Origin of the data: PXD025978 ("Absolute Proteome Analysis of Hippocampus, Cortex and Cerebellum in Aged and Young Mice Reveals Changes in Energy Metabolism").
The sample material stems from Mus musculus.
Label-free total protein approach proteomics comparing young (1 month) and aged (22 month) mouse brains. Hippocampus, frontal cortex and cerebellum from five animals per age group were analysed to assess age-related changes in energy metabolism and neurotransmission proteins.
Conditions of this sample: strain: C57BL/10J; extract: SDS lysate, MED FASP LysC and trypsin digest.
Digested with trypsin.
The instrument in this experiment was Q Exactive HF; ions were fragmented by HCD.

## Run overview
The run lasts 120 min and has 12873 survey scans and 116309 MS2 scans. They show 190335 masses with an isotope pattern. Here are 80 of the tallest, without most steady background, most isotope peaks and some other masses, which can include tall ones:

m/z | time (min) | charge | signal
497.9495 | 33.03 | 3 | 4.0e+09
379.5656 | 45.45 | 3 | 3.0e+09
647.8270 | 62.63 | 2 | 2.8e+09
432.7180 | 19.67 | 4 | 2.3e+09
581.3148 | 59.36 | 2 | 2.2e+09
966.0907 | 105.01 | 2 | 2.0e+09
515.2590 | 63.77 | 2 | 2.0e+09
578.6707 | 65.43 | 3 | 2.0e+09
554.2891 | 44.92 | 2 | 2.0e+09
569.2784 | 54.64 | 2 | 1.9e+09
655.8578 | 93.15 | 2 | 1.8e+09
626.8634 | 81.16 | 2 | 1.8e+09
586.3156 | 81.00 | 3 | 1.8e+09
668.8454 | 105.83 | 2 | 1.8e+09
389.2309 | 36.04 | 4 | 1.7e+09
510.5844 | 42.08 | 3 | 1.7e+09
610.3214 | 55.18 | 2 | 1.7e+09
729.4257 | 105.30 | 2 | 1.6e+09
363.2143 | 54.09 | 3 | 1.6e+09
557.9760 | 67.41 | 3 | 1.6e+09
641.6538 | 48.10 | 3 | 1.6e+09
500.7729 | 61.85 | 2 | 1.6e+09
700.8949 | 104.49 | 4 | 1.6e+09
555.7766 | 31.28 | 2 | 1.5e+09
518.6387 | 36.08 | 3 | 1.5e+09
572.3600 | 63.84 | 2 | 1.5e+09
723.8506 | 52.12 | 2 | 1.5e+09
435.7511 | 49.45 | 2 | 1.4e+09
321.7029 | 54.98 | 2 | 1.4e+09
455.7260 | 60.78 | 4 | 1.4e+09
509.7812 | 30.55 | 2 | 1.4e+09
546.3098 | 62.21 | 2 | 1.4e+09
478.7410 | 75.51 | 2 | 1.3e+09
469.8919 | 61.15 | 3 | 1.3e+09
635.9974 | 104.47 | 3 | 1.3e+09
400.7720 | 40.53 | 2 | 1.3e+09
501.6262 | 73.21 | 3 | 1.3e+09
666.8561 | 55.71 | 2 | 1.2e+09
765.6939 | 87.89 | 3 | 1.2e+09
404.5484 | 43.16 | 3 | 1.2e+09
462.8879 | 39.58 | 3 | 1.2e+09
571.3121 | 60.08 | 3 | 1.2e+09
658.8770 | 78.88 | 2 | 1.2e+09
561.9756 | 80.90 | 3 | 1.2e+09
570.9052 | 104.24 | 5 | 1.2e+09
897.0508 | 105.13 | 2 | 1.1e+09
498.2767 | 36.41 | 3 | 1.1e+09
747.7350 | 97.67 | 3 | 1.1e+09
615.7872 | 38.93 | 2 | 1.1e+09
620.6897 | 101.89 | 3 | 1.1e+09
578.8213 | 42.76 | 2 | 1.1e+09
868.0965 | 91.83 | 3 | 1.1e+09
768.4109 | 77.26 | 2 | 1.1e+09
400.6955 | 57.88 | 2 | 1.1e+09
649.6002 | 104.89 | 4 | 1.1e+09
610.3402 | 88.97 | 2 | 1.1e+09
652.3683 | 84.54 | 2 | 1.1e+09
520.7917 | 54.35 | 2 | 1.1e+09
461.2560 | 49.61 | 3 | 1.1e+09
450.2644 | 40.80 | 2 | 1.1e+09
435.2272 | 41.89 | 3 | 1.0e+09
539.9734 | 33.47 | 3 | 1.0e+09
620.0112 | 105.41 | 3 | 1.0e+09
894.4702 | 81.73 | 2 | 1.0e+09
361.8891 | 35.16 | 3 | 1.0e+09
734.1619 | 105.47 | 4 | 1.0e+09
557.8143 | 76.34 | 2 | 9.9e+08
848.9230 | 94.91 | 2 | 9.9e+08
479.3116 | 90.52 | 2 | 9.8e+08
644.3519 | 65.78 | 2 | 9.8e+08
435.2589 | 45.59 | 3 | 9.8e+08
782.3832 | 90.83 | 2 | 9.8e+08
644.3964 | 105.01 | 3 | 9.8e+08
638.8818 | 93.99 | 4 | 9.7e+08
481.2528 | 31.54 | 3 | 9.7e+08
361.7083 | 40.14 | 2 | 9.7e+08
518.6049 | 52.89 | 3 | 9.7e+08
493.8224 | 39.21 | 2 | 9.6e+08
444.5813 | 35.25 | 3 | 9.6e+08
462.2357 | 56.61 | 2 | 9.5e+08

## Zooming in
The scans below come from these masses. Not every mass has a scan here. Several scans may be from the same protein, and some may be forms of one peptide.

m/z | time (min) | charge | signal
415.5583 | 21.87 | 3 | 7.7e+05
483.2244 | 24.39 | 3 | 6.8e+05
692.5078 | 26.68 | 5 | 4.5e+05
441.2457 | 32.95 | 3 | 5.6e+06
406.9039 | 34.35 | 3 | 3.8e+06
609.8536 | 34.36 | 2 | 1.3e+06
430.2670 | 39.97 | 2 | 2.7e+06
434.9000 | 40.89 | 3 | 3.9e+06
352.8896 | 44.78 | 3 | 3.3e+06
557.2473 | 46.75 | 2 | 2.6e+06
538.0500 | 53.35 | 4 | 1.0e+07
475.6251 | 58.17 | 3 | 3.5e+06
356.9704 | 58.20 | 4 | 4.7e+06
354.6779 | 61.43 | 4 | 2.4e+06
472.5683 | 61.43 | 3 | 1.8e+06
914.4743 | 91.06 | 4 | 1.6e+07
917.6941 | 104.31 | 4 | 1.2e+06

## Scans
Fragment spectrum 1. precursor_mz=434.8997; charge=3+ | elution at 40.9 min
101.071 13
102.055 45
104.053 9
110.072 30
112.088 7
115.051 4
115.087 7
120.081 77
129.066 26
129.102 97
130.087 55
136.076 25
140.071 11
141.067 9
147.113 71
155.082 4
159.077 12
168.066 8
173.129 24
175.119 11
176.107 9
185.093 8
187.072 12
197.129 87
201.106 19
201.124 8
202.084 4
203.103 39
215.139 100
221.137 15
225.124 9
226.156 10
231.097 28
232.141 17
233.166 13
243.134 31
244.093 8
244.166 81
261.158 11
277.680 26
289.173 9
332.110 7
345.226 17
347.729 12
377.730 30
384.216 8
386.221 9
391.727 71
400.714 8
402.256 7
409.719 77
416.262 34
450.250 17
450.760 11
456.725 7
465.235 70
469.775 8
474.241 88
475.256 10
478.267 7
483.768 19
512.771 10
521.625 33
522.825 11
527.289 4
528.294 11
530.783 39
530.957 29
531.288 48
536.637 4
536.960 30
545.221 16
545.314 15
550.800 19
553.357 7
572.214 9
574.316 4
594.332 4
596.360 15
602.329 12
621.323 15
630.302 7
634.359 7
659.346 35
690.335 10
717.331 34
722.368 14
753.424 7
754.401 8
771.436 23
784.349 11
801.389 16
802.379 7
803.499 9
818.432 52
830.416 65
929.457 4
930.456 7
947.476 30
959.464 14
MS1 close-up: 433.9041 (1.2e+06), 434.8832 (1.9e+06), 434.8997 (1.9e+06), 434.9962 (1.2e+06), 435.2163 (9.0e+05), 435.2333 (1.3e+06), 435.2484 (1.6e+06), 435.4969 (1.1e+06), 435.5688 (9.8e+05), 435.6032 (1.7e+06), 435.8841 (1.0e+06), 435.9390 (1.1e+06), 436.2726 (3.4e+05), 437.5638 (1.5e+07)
Top hit: EIIEGCIRQNK
Est. probability: 99%
Source protein: Serine/threonine-protein kinase WNK1 (Wnk1, P83741) (or a close relative)
Assignments: y1 (147.113) | y2 (261.158) | y4 (545.314) | y7 (818.432) | y7(2+) (409.719) | y8 (947.476) | y8(2+) (474.241) | y9(2+) (530.783) | b2 (243.134) | y1-H2O (129.102) | y1-NH3 (130.087) | y4-NH3 (528.294) | y8-H2O (929.457) | y8-NH3 (930.456) | y8-H2O(2+) (465.235) | b2-H2O (225.124) | b9-H2O(2+) (512.771) | a1 (102.055) | a2 (215.139) | Imm-Q (101.071) | Imm-R-NH3 (112.088) | y9(2+)+i (531.288)

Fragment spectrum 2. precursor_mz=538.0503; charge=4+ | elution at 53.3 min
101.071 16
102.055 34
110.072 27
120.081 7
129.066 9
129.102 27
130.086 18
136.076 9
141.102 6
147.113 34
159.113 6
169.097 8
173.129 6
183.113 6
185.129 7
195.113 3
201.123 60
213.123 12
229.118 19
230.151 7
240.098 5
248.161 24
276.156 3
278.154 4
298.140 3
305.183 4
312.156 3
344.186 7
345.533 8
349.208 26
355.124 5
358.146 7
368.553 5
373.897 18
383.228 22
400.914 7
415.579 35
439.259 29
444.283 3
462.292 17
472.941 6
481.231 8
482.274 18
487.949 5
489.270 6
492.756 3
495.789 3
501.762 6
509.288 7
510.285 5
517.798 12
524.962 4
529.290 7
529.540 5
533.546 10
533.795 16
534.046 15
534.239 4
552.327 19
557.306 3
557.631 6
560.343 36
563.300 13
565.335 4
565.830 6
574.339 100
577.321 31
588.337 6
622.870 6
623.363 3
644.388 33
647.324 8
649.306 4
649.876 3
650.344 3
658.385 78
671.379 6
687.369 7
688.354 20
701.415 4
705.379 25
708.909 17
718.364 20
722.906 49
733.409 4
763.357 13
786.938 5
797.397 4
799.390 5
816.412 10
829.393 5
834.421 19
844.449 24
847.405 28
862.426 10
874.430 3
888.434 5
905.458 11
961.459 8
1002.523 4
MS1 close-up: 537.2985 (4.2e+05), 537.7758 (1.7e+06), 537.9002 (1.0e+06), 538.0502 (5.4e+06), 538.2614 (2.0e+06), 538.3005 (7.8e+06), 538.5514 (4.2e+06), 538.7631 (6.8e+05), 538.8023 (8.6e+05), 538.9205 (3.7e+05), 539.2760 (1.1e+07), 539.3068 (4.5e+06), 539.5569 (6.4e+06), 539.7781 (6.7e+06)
Top hit: HGLRALRETLPAEQDLTTK
Est. probability: 99%
Source protein: Proteasome subunit alpha type-1 (Psma1, Q9R1P4)
Assignments: y1 (147.113) | y2 (248.161) | y3 (349.208) | y4 (462.292) | y5 (577.321) | y6 (705.379) | y7 (834.421) | y8 (905.458) | y9(2+) (501.762) | y18(3+) (671.379) | b9(2+) (517.798) | b9(3+) (345.533) | b10(2+) (574.339) | b10(3+) (383.228) | b11(2+) (622.870) | b11(3+) (415.579) | b12(2+) (658.385) | b12(3+) (439.259) | b13(2+) (722.906) | b13(3+) (482.274) | b14(2+) (786.938) | b14(3+) (524.962) | b15(2+) (844.449) | b15(3+) (563.300) | y1-H2O (129.102) | y1-NH3 (130.086) | y2-H2O (230.151) | y4-H2O (444.283) | y6-H2O (687.369) | y6-NH3 (688.354) | y6-H2O(2+) (344.186) | y7-H2O (816.412) | y8-NH3 (888.434) | y9-H2O(2+) (492.756) | b9-NH3(2+) (509.288) | b10-H2O(2+) (565.335) | b10-NH3(2+) (565.830) | b12-NH3(2+) (649.876) | prec-H2O(4+) (533.546) | prec-NH3(4+) (533.795) | PA-CO internal (141.102) | PA internal (169.097) | AL internal (185.129) | DL-CO internal (201.123) | DL internal (229.118) | PAE internal (298.140) | Imm-Q (101.071) | Imm-E (102.055) | Imm-H (110.072) | prec-NH3(4+)+i (534.046)

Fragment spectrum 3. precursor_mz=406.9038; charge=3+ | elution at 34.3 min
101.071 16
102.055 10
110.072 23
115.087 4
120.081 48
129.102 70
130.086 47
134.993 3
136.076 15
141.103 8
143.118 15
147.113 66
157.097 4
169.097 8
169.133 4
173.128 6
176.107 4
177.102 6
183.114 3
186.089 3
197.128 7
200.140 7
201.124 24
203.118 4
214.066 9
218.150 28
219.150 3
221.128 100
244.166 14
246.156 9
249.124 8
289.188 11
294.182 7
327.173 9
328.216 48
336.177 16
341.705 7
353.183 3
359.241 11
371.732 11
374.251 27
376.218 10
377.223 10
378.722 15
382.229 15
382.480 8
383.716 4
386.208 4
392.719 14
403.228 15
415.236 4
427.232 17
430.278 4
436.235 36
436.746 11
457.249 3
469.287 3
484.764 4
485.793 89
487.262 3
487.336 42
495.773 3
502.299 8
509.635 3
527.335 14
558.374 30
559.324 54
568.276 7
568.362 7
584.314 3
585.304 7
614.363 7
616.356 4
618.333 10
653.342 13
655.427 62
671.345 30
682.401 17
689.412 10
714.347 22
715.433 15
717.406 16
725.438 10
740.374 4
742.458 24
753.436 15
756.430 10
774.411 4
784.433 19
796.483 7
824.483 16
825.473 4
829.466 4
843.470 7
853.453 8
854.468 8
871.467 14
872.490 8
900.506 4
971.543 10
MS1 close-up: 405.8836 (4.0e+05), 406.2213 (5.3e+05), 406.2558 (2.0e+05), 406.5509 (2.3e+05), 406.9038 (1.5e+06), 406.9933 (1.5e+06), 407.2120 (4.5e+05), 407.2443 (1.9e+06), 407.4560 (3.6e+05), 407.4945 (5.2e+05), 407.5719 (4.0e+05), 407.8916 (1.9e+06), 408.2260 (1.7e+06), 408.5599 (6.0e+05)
Top hit: TFVRGGVVNAAK
Est. probability: 99%
Source protein: U2 snRNP-associated SURP motif-containing protein (U2surp, Q6NV83)
Assignments: y1 (147.113) | y2 (218.150) | y3 (289.188) | y4 (403.228) | y5 (502.299) | y10(2+) (485.793) | y11(2+) (559.324) | b2 (249.124) | b6 (618.333) | b7 (717.406) | y1-H2O (129.102) | y1-NH3 (130.086) | y2-H2O (200.140) | y2-NH3 (201.124) | y4-NH3 (386.208) | b4-NH3 (487.262) | b9-NH3(2+) (457.249) | a2 (221.128) | a7 (689.412) | Imm-F (120.081)

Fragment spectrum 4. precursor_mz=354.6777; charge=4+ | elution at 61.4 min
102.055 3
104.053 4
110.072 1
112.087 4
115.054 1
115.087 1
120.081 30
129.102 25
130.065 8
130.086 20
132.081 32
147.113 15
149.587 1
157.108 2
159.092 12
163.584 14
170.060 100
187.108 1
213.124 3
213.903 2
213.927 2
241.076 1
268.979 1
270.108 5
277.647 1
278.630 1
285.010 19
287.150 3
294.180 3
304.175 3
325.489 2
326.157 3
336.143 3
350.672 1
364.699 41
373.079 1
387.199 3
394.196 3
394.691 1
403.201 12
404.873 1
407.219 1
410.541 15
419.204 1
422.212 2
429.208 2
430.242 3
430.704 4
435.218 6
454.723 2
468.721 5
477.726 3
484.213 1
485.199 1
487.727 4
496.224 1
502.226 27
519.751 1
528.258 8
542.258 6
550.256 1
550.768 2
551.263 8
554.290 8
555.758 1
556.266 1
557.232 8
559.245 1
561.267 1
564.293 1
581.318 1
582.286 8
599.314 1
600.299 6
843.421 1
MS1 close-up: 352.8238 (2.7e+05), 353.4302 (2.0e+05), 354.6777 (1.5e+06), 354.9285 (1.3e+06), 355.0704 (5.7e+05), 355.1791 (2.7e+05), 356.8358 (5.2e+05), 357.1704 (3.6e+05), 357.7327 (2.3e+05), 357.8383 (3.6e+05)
Top hit: WRTEDFRMFK
Est. probability: 99%
Source protein: U2 snRNP-associated SURP motif-containing protein (U2surp, Q6NV83)
Assignments: y1 (147.113) | y2 (294.180) | y4 (581.318) | y5(2+) (364.699) | y6 (843.421) | y6(2+) (422.212) | y9(3+) (410.541) | y1-H2O (129.102) | y1-NH3 (130.086) | y4-NH3 (564.293) | y7-H2O(2+) (477.726) | y8-H2O(2+) (528.258) | b2-NH3 (326.157) | b2-NH3(2+) (163.584) | b4-NH3(2+) (278.630) | b5-NH3(2+) (336.143) | b7-NH3(2+) (487.727) | RTE internal (387.199) | DFR internal (419.204) | FRM internal (435.218) | RTED internal (502.226) | FRMF internal (582.286) | Imm-E (102.055) | Imm-M (104.053) | Imm-R-NH3 (112.087) | Imm-F (120.081) | Imm-W (159.092)

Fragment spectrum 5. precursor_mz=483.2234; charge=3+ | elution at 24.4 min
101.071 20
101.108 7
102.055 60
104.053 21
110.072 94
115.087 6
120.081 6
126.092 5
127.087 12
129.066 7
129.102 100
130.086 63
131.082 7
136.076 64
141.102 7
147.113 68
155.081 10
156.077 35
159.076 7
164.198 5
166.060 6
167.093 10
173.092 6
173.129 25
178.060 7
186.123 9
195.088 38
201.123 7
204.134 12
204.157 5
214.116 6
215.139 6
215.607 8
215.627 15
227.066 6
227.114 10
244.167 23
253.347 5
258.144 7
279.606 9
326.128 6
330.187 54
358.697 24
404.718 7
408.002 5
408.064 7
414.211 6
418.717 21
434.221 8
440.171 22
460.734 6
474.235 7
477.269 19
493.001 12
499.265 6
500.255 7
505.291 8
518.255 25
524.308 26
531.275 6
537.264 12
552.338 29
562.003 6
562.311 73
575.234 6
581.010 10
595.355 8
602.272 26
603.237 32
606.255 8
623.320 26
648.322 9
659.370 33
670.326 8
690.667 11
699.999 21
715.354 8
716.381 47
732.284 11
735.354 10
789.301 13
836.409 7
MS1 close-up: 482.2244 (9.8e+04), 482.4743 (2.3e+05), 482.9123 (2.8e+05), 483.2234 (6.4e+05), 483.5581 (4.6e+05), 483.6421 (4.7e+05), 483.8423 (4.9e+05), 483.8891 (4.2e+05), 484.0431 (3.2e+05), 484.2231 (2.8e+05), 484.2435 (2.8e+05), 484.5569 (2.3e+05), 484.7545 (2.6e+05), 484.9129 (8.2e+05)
Top hit: GHMNYEGPGMARK
Est. probability: 99%
Source protein: Serine/threonine-protein kinase WNK1 (Wnk1, P83741)
Assignments: y1 (147.113) | y4 (505.291) | y5 (562.311) | y6 (659.370) | y6(2+) (330.187) | y7 (716.381) | y7(2+) (358.697) | b2 (195.088) | b3 (326.128) | b4 (440.171) | b5 (603.237) | b6 (732.284) | b7 (789.301) | y1-H2O (129.102) | y1-NH3 (130.086) | y8-H2O(2+) (414.211) | a2 (167.093) | GP-CO internal (127.087) | GP internal (155.081) | Imm-K (101.108) | Imm-E (102.055) | Imm-M (104.053) | Imm-H (110.072) | Imm-Y (136.076)

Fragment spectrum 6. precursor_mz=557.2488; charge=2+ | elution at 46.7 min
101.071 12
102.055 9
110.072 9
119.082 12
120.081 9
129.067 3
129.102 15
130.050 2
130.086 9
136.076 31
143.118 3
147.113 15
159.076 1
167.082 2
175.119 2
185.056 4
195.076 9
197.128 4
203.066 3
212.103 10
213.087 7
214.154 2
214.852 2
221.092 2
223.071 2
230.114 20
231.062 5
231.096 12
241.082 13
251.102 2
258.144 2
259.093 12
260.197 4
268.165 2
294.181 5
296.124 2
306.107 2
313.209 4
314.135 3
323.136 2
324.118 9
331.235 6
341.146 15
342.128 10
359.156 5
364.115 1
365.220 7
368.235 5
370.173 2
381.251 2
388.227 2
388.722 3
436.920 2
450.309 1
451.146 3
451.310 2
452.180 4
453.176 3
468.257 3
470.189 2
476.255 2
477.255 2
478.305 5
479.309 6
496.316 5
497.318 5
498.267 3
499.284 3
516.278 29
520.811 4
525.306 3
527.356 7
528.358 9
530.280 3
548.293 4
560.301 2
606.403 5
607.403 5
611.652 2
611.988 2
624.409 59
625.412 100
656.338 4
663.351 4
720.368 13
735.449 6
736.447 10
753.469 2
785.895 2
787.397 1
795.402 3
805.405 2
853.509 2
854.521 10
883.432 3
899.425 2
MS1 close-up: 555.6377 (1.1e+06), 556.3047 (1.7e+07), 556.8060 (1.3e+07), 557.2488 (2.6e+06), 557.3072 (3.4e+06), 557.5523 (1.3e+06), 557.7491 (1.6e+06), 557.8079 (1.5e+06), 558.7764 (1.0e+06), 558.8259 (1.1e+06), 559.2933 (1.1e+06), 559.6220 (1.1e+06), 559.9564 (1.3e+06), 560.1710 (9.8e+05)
Top hit: DDYGFPGSQK
Est. probability: 99%
Source protein: Serine/threonine-protein kinase WNK1 (Wnk1, P83741)
Assignments: y1 (147.113) | y5 (516.278) | y6 (663.351) | y7 (720.368) | y8 (883.432) | b2 (231.062) | b4 (451.146) | y1-H2O (129.102) | y1-NH3 (130.086) | y2-NH3 (258.144) | y5-H2O (498.267) | a2 (203.066) | Imm-Q (101.071) | Imm-F (120.081) | Imm-Y (136.076)

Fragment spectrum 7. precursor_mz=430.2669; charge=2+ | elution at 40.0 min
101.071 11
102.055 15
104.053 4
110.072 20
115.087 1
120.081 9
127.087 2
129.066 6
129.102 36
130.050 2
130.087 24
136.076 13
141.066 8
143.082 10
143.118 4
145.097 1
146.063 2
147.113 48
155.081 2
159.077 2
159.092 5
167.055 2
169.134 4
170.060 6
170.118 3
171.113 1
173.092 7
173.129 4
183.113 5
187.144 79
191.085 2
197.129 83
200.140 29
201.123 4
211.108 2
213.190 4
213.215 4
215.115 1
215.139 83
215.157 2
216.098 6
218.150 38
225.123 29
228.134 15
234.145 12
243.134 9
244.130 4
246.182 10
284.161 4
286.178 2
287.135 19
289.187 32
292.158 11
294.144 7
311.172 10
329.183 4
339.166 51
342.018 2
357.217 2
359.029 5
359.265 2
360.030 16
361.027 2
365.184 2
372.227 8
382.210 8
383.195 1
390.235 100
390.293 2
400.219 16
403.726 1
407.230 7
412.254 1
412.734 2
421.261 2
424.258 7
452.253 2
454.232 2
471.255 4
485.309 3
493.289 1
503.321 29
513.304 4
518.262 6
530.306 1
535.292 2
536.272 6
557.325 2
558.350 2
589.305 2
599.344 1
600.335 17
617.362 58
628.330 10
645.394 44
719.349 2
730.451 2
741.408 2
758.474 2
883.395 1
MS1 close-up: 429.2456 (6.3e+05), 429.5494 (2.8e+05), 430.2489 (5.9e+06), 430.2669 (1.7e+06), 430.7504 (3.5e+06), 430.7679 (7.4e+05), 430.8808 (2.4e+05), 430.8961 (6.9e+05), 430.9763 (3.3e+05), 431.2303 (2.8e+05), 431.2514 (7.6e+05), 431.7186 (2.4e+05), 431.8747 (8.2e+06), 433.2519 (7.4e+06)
Top hit: TLSQAIVK
Est. probability: 80%
Source protein: U2 snRNP-associated SURP motif-containing protein (U2surp, Q6NV83), if the peptide is right
Assignments: y1 (147.113) | y2 (246.182) | y3 (359.265) | y6 (645.394) | y7 (758.474) | b2 (215.139) | y1-H2O (129.102) | y1-NH3 (130.087) | b2-H2O (197.129) | b3-H2O (284.161) | a2 (187.144) | prec-H2O(2+) (421.261) | SQA internal (287.135) | LSQ-H2O internal (311.172) | LSQ internal (329.183) | LSQA internal (400.219) | QAIV internal (412.254) | Imm-Q (101.071)
Probable second peptide in the scan: ELNITAAK (2+), giving y2 (218.150) | b2 (243.134) | y3 (289.187) | y4 (390.235) | y5 (503.321) | y6 (617.362) | y7 (730.451)

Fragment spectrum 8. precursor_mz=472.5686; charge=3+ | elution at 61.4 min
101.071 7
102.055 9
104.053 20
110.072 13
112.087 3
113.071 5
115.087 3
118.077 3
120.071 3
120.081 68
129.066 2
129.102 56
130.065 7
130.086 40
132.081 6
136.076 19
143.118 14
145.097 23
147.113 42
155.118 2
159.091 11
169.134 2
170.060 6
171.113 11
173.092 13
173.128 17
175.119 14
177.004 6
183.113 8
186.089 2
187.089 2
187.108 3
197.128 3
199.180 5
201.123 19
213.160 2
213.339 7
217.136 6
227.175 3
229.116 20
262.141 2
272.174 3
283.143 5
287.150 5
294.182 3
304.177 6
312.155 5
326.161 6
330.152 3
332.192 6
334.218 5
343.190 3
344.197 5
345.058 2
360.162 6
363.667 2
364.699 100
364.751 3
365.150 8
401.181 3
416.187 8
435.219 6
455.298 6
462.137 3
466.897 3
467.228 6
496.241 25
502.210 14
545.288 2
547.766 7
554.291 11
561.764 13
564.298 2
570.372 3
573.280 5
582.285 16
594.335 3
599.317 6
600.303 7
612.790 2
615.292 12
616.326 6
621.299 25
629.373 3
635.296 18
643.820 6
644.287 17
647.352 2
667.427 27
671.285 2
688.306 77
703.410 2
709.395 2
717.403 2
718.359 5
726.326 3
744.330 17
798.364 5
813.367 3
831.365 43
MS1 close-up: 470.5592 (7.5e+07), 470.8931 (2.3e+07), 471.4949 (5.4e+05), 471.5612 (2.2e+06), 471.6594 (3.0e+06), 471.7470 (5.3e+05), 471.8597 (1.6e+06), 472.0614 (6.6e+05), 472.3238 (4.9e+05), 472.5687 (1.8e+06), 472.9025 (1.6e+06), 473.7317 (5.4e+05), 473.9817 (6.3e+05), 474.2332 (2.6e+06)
The same neutral mass as scan 4, at another charge and at about the same time. Recurring here: scan 4's y1, y2 and y5(2+).
Top hit: WRTEDFRMFK
Est. probability: 99%
Source protein: U2 snRNP-associated SURP motif-containing protein (U2surp, Q6NV83)
Assignments: y1 (147.113) | y2 (294.182) | y5(2+) (364.699) | b2 (343.190) | b4 (573.280) | b5 (688.306) | b7(2+) (496.241) | b8(2+) (561.764) | b9(2+) (635.296) | y1-H2O (129.102) | y1-NH3 (130.086) | y4-NH3 (564.298) | b2-NH3 (326.161) | b5-NH3 (671.285) | prec-NH3(3+) (466.897) | FRM internal (435.219) | FRMF internal (582.285) | Imm-E (102.055) | Imm-M (104.053) | Imm-R-NH3 (112.087) | Imm-F (120.081) | Imm-W (159.091)
Probable second peptide in the scan: LSELHCDK (2+), giving b2 (201.123) | y2 (262.141) | y3 (365.150) | y4 (502.210) | y5 (615.292) | y6 (744.330) | y7 (831.365)

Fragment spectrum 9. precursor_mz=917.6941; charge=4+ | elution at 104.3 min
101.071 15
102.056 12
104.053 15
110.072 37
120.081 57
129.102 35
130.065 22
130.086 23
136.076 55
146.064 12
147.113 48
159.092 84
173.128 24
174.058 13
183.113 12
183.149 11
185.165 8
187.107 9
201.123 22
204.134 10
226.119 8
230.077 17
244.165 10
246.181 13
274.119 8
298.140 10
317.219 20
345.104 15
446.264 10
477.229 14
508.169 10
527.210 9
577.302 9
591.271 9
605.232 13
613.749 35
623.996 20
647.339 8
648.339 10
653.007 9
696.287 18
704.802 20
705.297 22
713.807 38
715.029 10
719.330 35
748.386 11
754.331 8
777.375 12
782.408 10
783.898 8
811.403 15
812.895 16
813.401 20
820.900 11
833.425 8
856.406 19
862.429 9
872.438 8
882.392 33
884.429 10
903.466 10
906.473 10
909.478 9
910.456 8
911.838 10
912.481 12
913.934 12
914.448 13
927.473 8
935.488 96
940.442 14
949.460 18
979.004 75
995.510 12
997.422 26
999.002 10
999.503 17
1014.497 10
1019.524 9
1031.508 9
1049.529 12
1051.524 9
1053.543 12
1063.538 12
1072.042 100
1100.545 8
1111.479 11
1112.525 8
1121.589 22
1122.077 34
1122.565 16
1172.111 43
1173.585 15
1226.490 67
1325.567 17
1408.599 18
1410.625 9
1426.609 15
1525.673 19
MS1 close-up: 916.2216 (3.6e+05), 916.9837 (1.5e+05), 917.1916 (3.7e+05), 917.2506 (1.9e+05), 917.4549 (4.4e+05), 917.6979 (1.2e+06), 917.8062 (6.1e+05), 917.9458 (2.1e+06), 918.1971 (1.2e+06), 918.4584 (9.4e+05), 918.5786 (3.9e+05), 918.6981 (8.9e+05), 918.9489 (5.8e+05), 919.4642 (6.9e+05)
Top hit: [Acetyl]-MFRNQYDNDVTVWSPQGRIHQIEYAMEAVK
Est. probability: 99%
Source protein: Proteasome subunit alpha type-1 (Psma1, Q9R1P4)
Assignments: y1 (147.113) | y2 (246.181) | y3 (317.219) | y4 (446.264) | y5 (577.302) | y6 (648.339) | y7 (811.403) | y8 (940.442) | y16(2+) (935.488) | y16(3+) (623.996) | y17(2+) (979.004) | y17(3+) (653.007) | y18(2+) (1072.042) | y18(3+) (715.029) | y20(2+) (1172.111) | b1 (174.058) | b3 (477.229) | b4 (591.271) | b5 (719.330) | b6 (882.392) | b7 (997.422) | b9 (1226.490) | b9(2+) (613.749) | b10 (1325.567) | b11 (1426.609) | b11(2+) (713.807) | b12 (1525.673) | y1-H2O (129.102) | y1-NH3 (130.086) | y18-NH3(2+) (1063.538) | b9-NH3(2+) (605.232) | b11-H2O (1408.599) | b11-H2O(2+) (704.802) | b11-NH3(2+) (705.297) | b12-H2O(2+) (754.331) | a1 (146.064) | VT-CO internal (173.128) | VT-H2O internal (183.113) | VT internal (201.123) | PQ internal (226.119) | DN internal (230.077) | WS internal (274.119) | DND internal (345.104) | YDND internal (508.169) | Imm-Q (101.071) | Imm-E (102.056) | Imm-M (104.053) | Imm-H (110.072) | Imm-F (120.081) | Imm-Y (136.076) | Imm-W (159.092)

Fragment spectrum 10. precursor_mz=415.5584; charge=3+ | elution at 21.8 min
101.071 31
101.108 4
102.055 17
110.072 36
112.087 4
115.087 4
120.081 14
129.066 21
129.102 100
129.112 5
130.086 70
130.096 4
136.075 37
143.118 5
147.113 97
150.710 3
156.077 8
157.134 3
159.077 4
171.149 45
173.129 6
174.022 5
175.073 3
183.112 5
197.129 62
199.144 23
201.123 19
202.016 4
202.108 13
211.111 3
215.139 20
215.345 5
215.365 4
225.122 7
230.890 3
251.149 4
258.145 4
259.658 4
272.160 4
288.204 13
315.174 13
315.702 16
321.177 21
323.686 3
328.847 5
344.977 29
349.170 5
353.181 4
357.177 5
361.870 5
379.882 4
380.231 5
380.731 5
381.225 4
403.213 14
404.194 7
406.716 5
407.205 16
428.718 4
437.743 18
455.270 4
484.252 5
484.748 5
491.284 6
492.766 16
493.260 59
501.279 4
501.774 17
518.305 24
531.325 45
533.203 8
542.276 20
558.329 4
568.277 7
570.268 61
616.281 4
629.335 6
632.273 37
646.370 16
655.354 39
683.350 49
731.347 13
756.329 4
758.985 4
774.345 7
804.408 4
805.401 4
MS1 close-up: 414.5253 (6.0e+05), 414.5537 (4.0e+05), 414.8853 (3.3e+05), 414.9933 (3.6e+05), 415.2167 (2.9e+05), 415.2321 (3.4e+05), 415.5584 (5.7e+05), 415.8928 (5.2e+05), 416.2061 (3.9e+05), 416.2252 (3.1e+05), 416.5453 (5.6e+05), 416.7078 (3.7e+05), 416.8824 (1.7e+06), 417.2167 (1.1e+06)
Top hit: EIQDLQSRQK
Est. probability: 99%
Source protein: Serine/threonine-protein kinase WNK1 (Wnk1, P83741)
Assignments: y1 (147.113) | y4 (518.305) | y4(2+) (259.658) | y5 (646.370) | y5(2+) (323.686) | y6(2+) (380.231) | y7(2+) (437.743) | y8(2+) (501.774) | y1-H2O (129.102) | y1-NH3 (130.086) | y2-NH3 (258.145) | y4-NH3 (501.279) | y4-NH3(2+) (251.149) | y5-NH3 (629.335) | y5-NH3(2+) (315.174) | y8-H2O(2+) (492.766) | y8-NH3(2+) (493.260) | b2-H2O (225.122) | b3-H2O (353.181) | a1 (102.055) | a2 (215.139) | IQD internal (357.177) | Imm-Q (101.071) | Imm-K (101.108) | Imm-R-NH3 (112.087)

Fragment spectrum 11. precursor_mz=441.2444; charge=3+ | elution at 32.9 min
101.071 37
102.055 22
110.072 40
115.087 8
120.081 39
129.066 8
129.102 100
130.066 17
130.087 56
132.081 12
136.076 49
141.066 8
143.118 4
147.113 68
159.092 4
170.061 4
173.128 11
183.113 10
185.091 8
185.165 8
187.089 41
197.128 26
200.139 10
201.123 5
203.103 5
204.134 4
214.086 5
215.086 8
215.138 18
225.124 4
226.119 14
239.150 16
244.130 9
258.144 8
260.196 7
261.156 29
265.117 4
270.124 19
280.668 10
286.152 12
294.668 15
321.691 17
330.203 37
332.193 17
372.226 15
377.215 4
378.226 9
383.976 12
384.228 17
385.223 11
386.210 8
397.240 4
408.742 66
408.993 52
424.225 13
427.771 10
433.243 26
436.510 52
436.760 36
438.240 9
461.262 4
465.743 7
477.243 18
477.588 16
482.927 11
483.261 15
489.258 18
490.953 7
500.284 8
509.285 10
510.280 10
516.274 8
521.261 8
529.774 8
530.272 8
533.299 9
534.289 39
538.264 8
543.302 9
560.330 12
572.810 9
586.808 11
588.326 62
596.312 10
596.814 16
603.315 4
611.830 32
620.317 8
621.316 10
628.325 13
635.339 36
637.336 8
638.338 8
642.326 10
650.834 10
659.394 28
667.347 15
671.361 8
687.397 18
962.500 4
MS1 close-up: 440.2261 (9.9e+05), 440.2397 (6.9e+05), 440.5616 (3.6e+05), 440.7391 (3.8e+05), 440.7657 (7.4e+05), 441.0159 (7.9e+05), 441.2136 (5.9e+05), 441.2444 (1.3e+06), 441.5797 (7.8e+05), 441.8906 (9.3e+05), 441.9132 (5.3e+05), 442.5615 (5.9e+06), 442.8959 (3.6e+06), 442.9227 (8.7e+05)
Top hit: VGRFQVTTTANK
Est. probability: 99%
Source protein: Serine/threonine-protein kinase WNK1 (Wnk1, P83741)
Assignments: y1 (147.113) | y2 (261.156) | y3 (332.193) | y4 (433.243) | y5 (534.289) | y6 (635.339) | y11(2+) (611.830) | b5 (588.326) | b5(2+) (294.668) | b6 (687.397) | y1-NH3 (130.087) | y2-NH3 (244.130) | y5-H2O (516.274) | y11-NH3(2+) (603.315) | b5-NH3(2+) (286.152) | b7-NH3(2+) (386.210) | a2 (129.102) | a5 (560.330) | GRFQ internal (489.258) | Imm-Q (101.071) | Imm-F (120.081)

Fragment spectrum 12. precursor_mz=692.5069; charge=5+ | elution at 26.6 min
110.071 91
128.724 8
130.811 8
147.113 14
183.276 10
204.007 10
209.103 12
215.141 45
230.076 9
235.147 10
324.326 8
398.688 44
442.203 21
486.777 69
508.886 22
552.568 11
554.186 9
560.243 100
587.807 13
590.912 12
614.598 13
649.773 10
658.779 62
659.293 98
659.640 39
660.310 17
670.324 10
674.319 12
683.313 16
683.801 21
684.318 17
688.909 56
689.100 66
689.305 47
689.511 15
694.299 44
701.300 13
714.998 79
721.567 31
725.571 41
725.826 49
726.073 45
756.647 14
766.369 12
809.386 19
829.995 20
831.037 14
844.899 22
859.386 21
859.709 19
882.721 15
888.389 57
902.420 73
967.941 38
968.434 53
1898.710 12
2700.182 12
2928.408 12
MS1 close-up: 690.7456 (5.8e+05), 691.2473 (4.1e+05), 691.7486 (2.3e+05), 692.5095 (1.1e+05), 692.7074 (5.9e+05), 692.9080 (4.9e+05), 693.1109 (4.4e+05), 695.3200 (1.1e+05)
Top hit: NRSSDVHSSGSSDAHMDASGPSDSDMPSRTRPK
Est. probability: 90%
Source protein: U2 snRNP-associated SURP motif-containing protein (U2surp, Q6NV83)
Assignments: y1 (147.113) | y8(2+) (486.777) | y10(2+) (587.807) | y15(2+) (809.386) | y16(2+) (844.899) | y17(2+) (902.420) | y18(2+) (967.941) | y20(3+) (714.998) | y25(3+) (859.386) | y26(3+) (888.389) | b5 (560.243) | b7(2+) (398.688) | b8(2+) (442.203) | b13(2+) (658.779) | b14(2+) (694.299) | b15(3+) (508.886) | b16(3+) (552.568) | b17(3+) (590.912) | b18(3+) (614.598) | b13-H2O(2+) (649.773) | prec-H2O(5+) (688.909) | prec-NH3(5+) (689.100) | AH internal (209.103) | Imm-H (110.071) | prec-NH3(5+)+i (689.305) | prec-NH3(5+)+2i (689.511) | y18(2+)+i (968.434)

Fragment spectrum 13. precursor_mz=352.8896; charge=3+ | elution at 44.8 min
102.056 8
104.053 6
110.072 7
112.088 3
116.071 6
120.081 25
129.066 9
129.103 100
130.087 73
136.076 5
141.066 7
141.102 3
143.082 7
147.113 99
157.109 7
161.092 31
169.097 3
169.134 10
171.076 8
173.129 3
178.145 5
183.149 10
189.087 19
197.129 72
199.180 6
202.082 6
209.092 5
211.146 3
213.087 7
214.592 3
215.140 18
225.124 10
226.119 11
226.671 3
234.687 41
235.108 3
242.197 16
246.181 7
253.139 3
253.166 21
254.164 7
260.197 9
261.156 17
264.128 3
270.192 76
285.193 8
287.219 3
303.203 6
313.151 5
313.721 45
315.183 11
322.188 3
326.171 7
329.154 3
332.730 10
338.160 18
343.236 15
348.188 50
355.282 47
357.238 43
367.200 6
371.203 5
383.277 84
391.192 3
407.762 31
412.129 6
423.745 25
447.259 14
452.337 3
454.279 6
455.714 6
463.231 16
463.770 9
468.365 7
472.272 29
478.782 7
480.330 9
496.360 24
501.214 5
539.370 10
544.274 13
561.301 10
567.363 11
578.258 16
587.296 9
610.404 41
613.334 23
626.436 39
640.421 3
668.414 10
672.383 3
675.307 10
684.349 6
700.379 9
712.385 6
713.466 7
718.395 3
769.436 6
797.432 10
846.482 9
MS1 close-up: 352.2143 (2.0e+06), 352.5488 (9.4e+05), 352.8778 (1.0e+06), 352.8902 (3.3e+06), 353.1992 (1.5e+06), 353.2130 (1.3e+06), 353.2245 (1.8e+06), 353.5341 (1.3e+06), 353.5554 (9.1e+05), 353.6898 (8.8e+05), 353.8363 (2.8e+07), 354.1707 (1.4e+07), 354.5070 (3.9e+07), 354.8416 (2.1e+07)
Top hit: LRILNVSNK
Est. probability: 99%
Source protein: Serine/threonine-protein kinase WNK1 (Wnk1, P83741)
Assignments: y1 (147.113) | y2 (261.156) | y3 (348.188) | y4 (447.259) | y5 (561.301) | b2 (270.192) | b3 (383.277) | b4 (496.360) | b5 (610.404) | y1-H2O (129.103) | y1-NH3 (130.087) | y5-NH3 (544.274) | y8-NH3(2+) (463.770) | b2-NH3 (253.166) | a2 (242.197) | a3 (355.282) | a4 (468.365) | Imm-R-NH3 (112.088)

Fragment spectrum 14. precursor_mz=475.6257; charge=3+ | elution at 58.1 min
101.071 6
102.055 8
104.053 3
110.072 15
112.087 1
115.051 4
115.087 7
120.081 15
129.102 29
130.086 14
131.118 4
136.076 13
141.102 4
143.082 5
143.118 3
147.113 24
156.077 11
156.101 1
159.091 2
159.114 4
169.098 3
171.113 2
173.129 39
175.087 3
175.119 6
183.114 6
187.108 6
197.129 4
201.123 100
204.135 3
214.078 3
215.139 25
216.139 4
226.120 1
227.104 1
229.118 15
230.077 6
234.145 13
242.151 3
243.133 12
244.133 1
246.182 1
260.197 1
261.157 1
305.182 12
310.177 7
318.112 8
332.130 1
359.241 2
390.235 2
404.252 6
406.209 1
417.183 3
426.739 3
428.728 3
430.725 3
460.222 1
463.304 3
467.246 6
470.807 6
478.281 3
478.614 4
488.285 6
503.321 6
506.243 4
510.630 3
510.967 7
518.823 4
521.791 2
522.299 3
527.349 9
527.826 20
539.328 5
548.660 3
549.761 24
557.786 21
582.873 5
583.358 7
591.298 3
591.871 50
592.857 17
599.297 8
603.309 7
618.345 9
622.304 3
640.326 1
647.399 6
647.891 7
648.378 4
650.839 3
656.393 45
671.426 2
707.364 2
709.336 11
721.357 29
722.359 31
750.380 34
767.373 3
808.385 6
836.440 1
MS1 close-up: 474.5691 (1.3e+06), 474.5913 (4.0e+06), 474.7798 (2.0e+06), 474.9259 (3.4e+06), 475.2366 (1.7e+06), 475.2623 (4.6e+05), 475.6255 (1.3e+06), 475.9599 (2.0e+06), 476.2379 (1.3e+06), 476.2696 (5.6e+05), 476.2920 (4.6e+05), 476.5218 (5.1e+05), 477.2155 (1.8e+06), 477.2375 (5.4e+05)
Top hit: LEEILRGLTPRK
Est. probability: 99%
Source protein: U2 snRNP-associated SURP motif-containing protein (U2surp, Q6NV83)
Assignments: y1 (147.113) | y6 (671.426) | y8(2+) (470.807) | y9(2+) (527.349) | y10(2+) (591.871) | y11(2+) (656.393) | b2 (243.133) | y1-H2O (129.102) | y1-NH3 (130.086) | y10-NH3(2+) (583.358) | a2 (215.139) | Imm-E (102.055) | Imm-R-NH3 (112.087)

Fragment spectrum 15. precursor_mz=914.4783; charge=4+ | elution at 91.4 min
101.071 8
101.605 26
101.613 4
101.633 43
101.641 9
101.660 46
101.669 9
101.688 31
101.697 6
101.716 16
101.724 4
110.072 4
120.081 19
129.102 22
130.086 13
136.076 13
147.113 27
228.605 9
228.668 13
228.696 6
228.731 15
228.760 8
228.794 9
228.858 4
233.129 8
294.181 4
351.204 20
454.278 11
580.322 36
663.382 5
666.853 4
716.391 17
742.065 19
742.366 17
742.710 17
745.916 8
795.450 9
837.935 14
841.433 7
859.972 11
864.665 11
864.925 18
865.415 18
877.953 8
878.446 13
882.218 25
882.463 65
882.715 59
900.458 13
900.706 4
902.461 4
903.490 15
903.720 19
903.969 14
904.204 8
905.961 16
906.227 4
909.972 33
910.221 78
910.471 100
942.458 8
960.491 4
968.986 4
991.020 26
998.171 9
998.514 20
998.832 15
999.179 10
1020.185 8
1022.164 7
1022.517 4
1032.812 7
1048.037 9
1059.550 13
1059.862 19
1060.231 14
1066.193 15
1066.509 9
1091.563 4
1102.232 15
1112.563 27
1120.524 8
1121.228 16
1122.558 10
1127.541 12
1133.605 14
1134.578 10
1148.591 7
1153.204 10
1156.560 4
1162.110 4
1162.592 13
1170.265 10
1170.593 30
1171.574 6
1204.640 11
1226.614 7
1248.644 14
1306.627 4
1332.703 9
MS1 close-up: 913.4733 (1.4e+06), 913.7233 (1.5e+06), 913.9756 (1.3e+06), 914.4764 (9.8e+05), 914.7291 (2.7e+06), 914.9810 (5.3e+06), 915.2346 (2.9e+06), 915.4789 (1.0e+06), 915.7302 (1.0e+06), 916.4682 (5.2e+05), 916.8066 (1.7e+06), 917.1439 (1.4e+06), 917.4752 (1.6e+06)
Top hit: no confident match

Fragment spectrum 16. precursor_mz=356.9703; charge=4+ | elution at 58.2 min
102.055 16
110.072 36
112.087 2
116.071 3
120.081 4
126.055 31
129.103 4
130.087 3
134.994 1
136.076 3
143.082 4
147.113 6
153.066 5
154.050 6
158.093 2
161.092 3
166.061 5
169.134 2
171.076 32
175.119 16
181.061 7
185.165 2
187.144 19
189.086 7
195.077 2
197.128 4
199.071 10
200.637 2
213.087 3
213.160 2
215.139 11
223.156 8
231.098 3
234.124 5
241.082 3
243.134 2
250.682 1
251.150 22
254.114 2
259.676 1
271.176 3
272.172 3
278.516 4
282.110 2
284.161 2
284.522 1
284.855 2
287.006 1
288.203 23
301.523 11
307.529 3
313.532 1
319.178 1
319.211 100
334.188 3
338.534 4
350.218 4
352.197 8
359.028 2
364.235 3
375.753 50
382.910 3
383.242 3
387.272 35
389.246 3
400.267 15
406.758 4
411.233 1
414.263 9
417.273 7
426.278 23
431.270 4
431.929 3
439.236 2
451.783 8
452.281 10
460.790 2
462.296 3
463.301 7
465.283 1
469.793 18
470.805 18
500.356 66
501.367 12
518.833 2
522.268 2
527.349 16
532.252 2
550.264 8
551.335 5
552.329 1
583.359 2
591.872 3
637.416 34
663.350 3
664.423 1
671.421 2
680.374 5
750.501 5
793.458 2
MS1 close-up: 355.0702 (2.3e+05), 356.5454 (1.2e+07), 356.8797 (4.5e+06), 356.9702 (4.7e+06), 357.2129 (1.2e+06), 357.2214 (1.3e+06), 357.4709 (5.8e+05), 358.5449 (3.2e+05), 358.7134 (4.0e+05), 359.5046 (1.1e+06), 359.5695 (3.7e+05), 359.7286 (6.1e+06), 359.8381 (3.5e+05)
Same neutral mass as scan 14, in a different charge state and at about the same time. Recurring here: scan 14's b2, y1, y6, y8(2+), y9(2+) and y10(2+).
Top hit: LEEILRGLTPRK
Est. probability: 90%
Source protein: U2 snRNP-associated SURP motif-containing protein (U2surp, Q6NV83)
Assignments: y1 (147.113) | y3 (400.267) | y3(2+) (200.637) | y6 (671.421) | y7(2+) (414.263) | y8(2+) (470.805) | y9(2+) (527.349) | y10(2+) (591.872) | b2 (243.134) | y1-H2O (129.103) | y1-NH3 (130.087) | y3-NH3 (383.242) | y8-NH3(2+) (462.296) | y9-NH3(2+) (518.833) | y10-NH3(2+) (583.359) | b7-H2O (793.458) | a2 (215.139) | Imm-E (102.055) | Imm-R-NH3 (112.087)

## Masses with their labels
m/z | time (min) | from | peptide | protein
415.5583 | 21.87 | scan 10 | EIQDLQSRQK | Wnk1
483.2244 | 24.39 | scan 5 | GHMNYEGPGMARK | Wnk1
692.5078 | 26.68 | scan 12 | NRSSDVHSSGSSDAHMDASGPSDSDMPSRTRPK | U2surp
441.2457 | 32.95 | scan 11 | VGRFQVTTTANK | Wnk1
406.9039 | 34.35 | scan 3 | TFVRGGVVNAAK | U2surp
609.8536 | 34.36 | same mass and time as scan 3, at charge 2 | TFVRGGVVNAAK | U2surp
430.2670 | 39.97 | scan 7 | TLSQAIVK (uncertain) | U2surp, if the peptide is right
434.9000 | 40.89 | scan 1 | EIIEGCIRQNK | Wnk1 (or a close relative)
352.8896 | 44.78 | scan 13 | LRILNVSNK | Wnk1
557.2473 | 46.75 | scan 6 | DDYGFPGSQK | Wnk1
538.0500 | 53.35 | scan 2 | HGLRALRETLPAEQDLTTK | Psma1
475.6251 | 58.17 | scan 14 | LEEILRGLTPRK | U2surp
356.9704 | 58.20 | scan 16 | LEEILRGLTPRK | U2surp
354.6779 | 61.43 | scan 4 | WRTEDFRMFK | U2surp
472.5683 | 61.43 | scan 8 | WRTEDFRMFK | U2surp
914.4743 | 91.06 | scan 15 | unknown | -
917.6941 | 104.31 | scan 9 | [Acetyl]-MFRNQYDNDVTVWSPQGRIHQIEYAMEAVK | Psma1

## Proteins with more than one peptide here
- Scans 1, 5, 6, 10, 11 and 13: 6 peptides of Serine/threonine-protein kinase WNK1 (Wnk1, P83741). These scans cover residues 454-464, 1115-1123, 1208-1217, 1938-1949, 2081-2090 and 2267-2279 of its 2377 residues. 1 of the peptides could also come from a close relative.
- Scans 2 and 9: 2 peptides of Proteasome subunit alpha type-1 (Psma1, Q9R1P4). These scans cover residues 1-30 and 190-208 of its 263 residues.
- Scans 3, 4, 8, 12, 14 and 16: 4 peptides of U2 snRNP-associated SURP motif-containing protein (U2surp, Q6NV83). These scans cover residues 16-48, 134-145, 489-498 and 542-553 of its 1029 residues. Scan 7 may belong here too.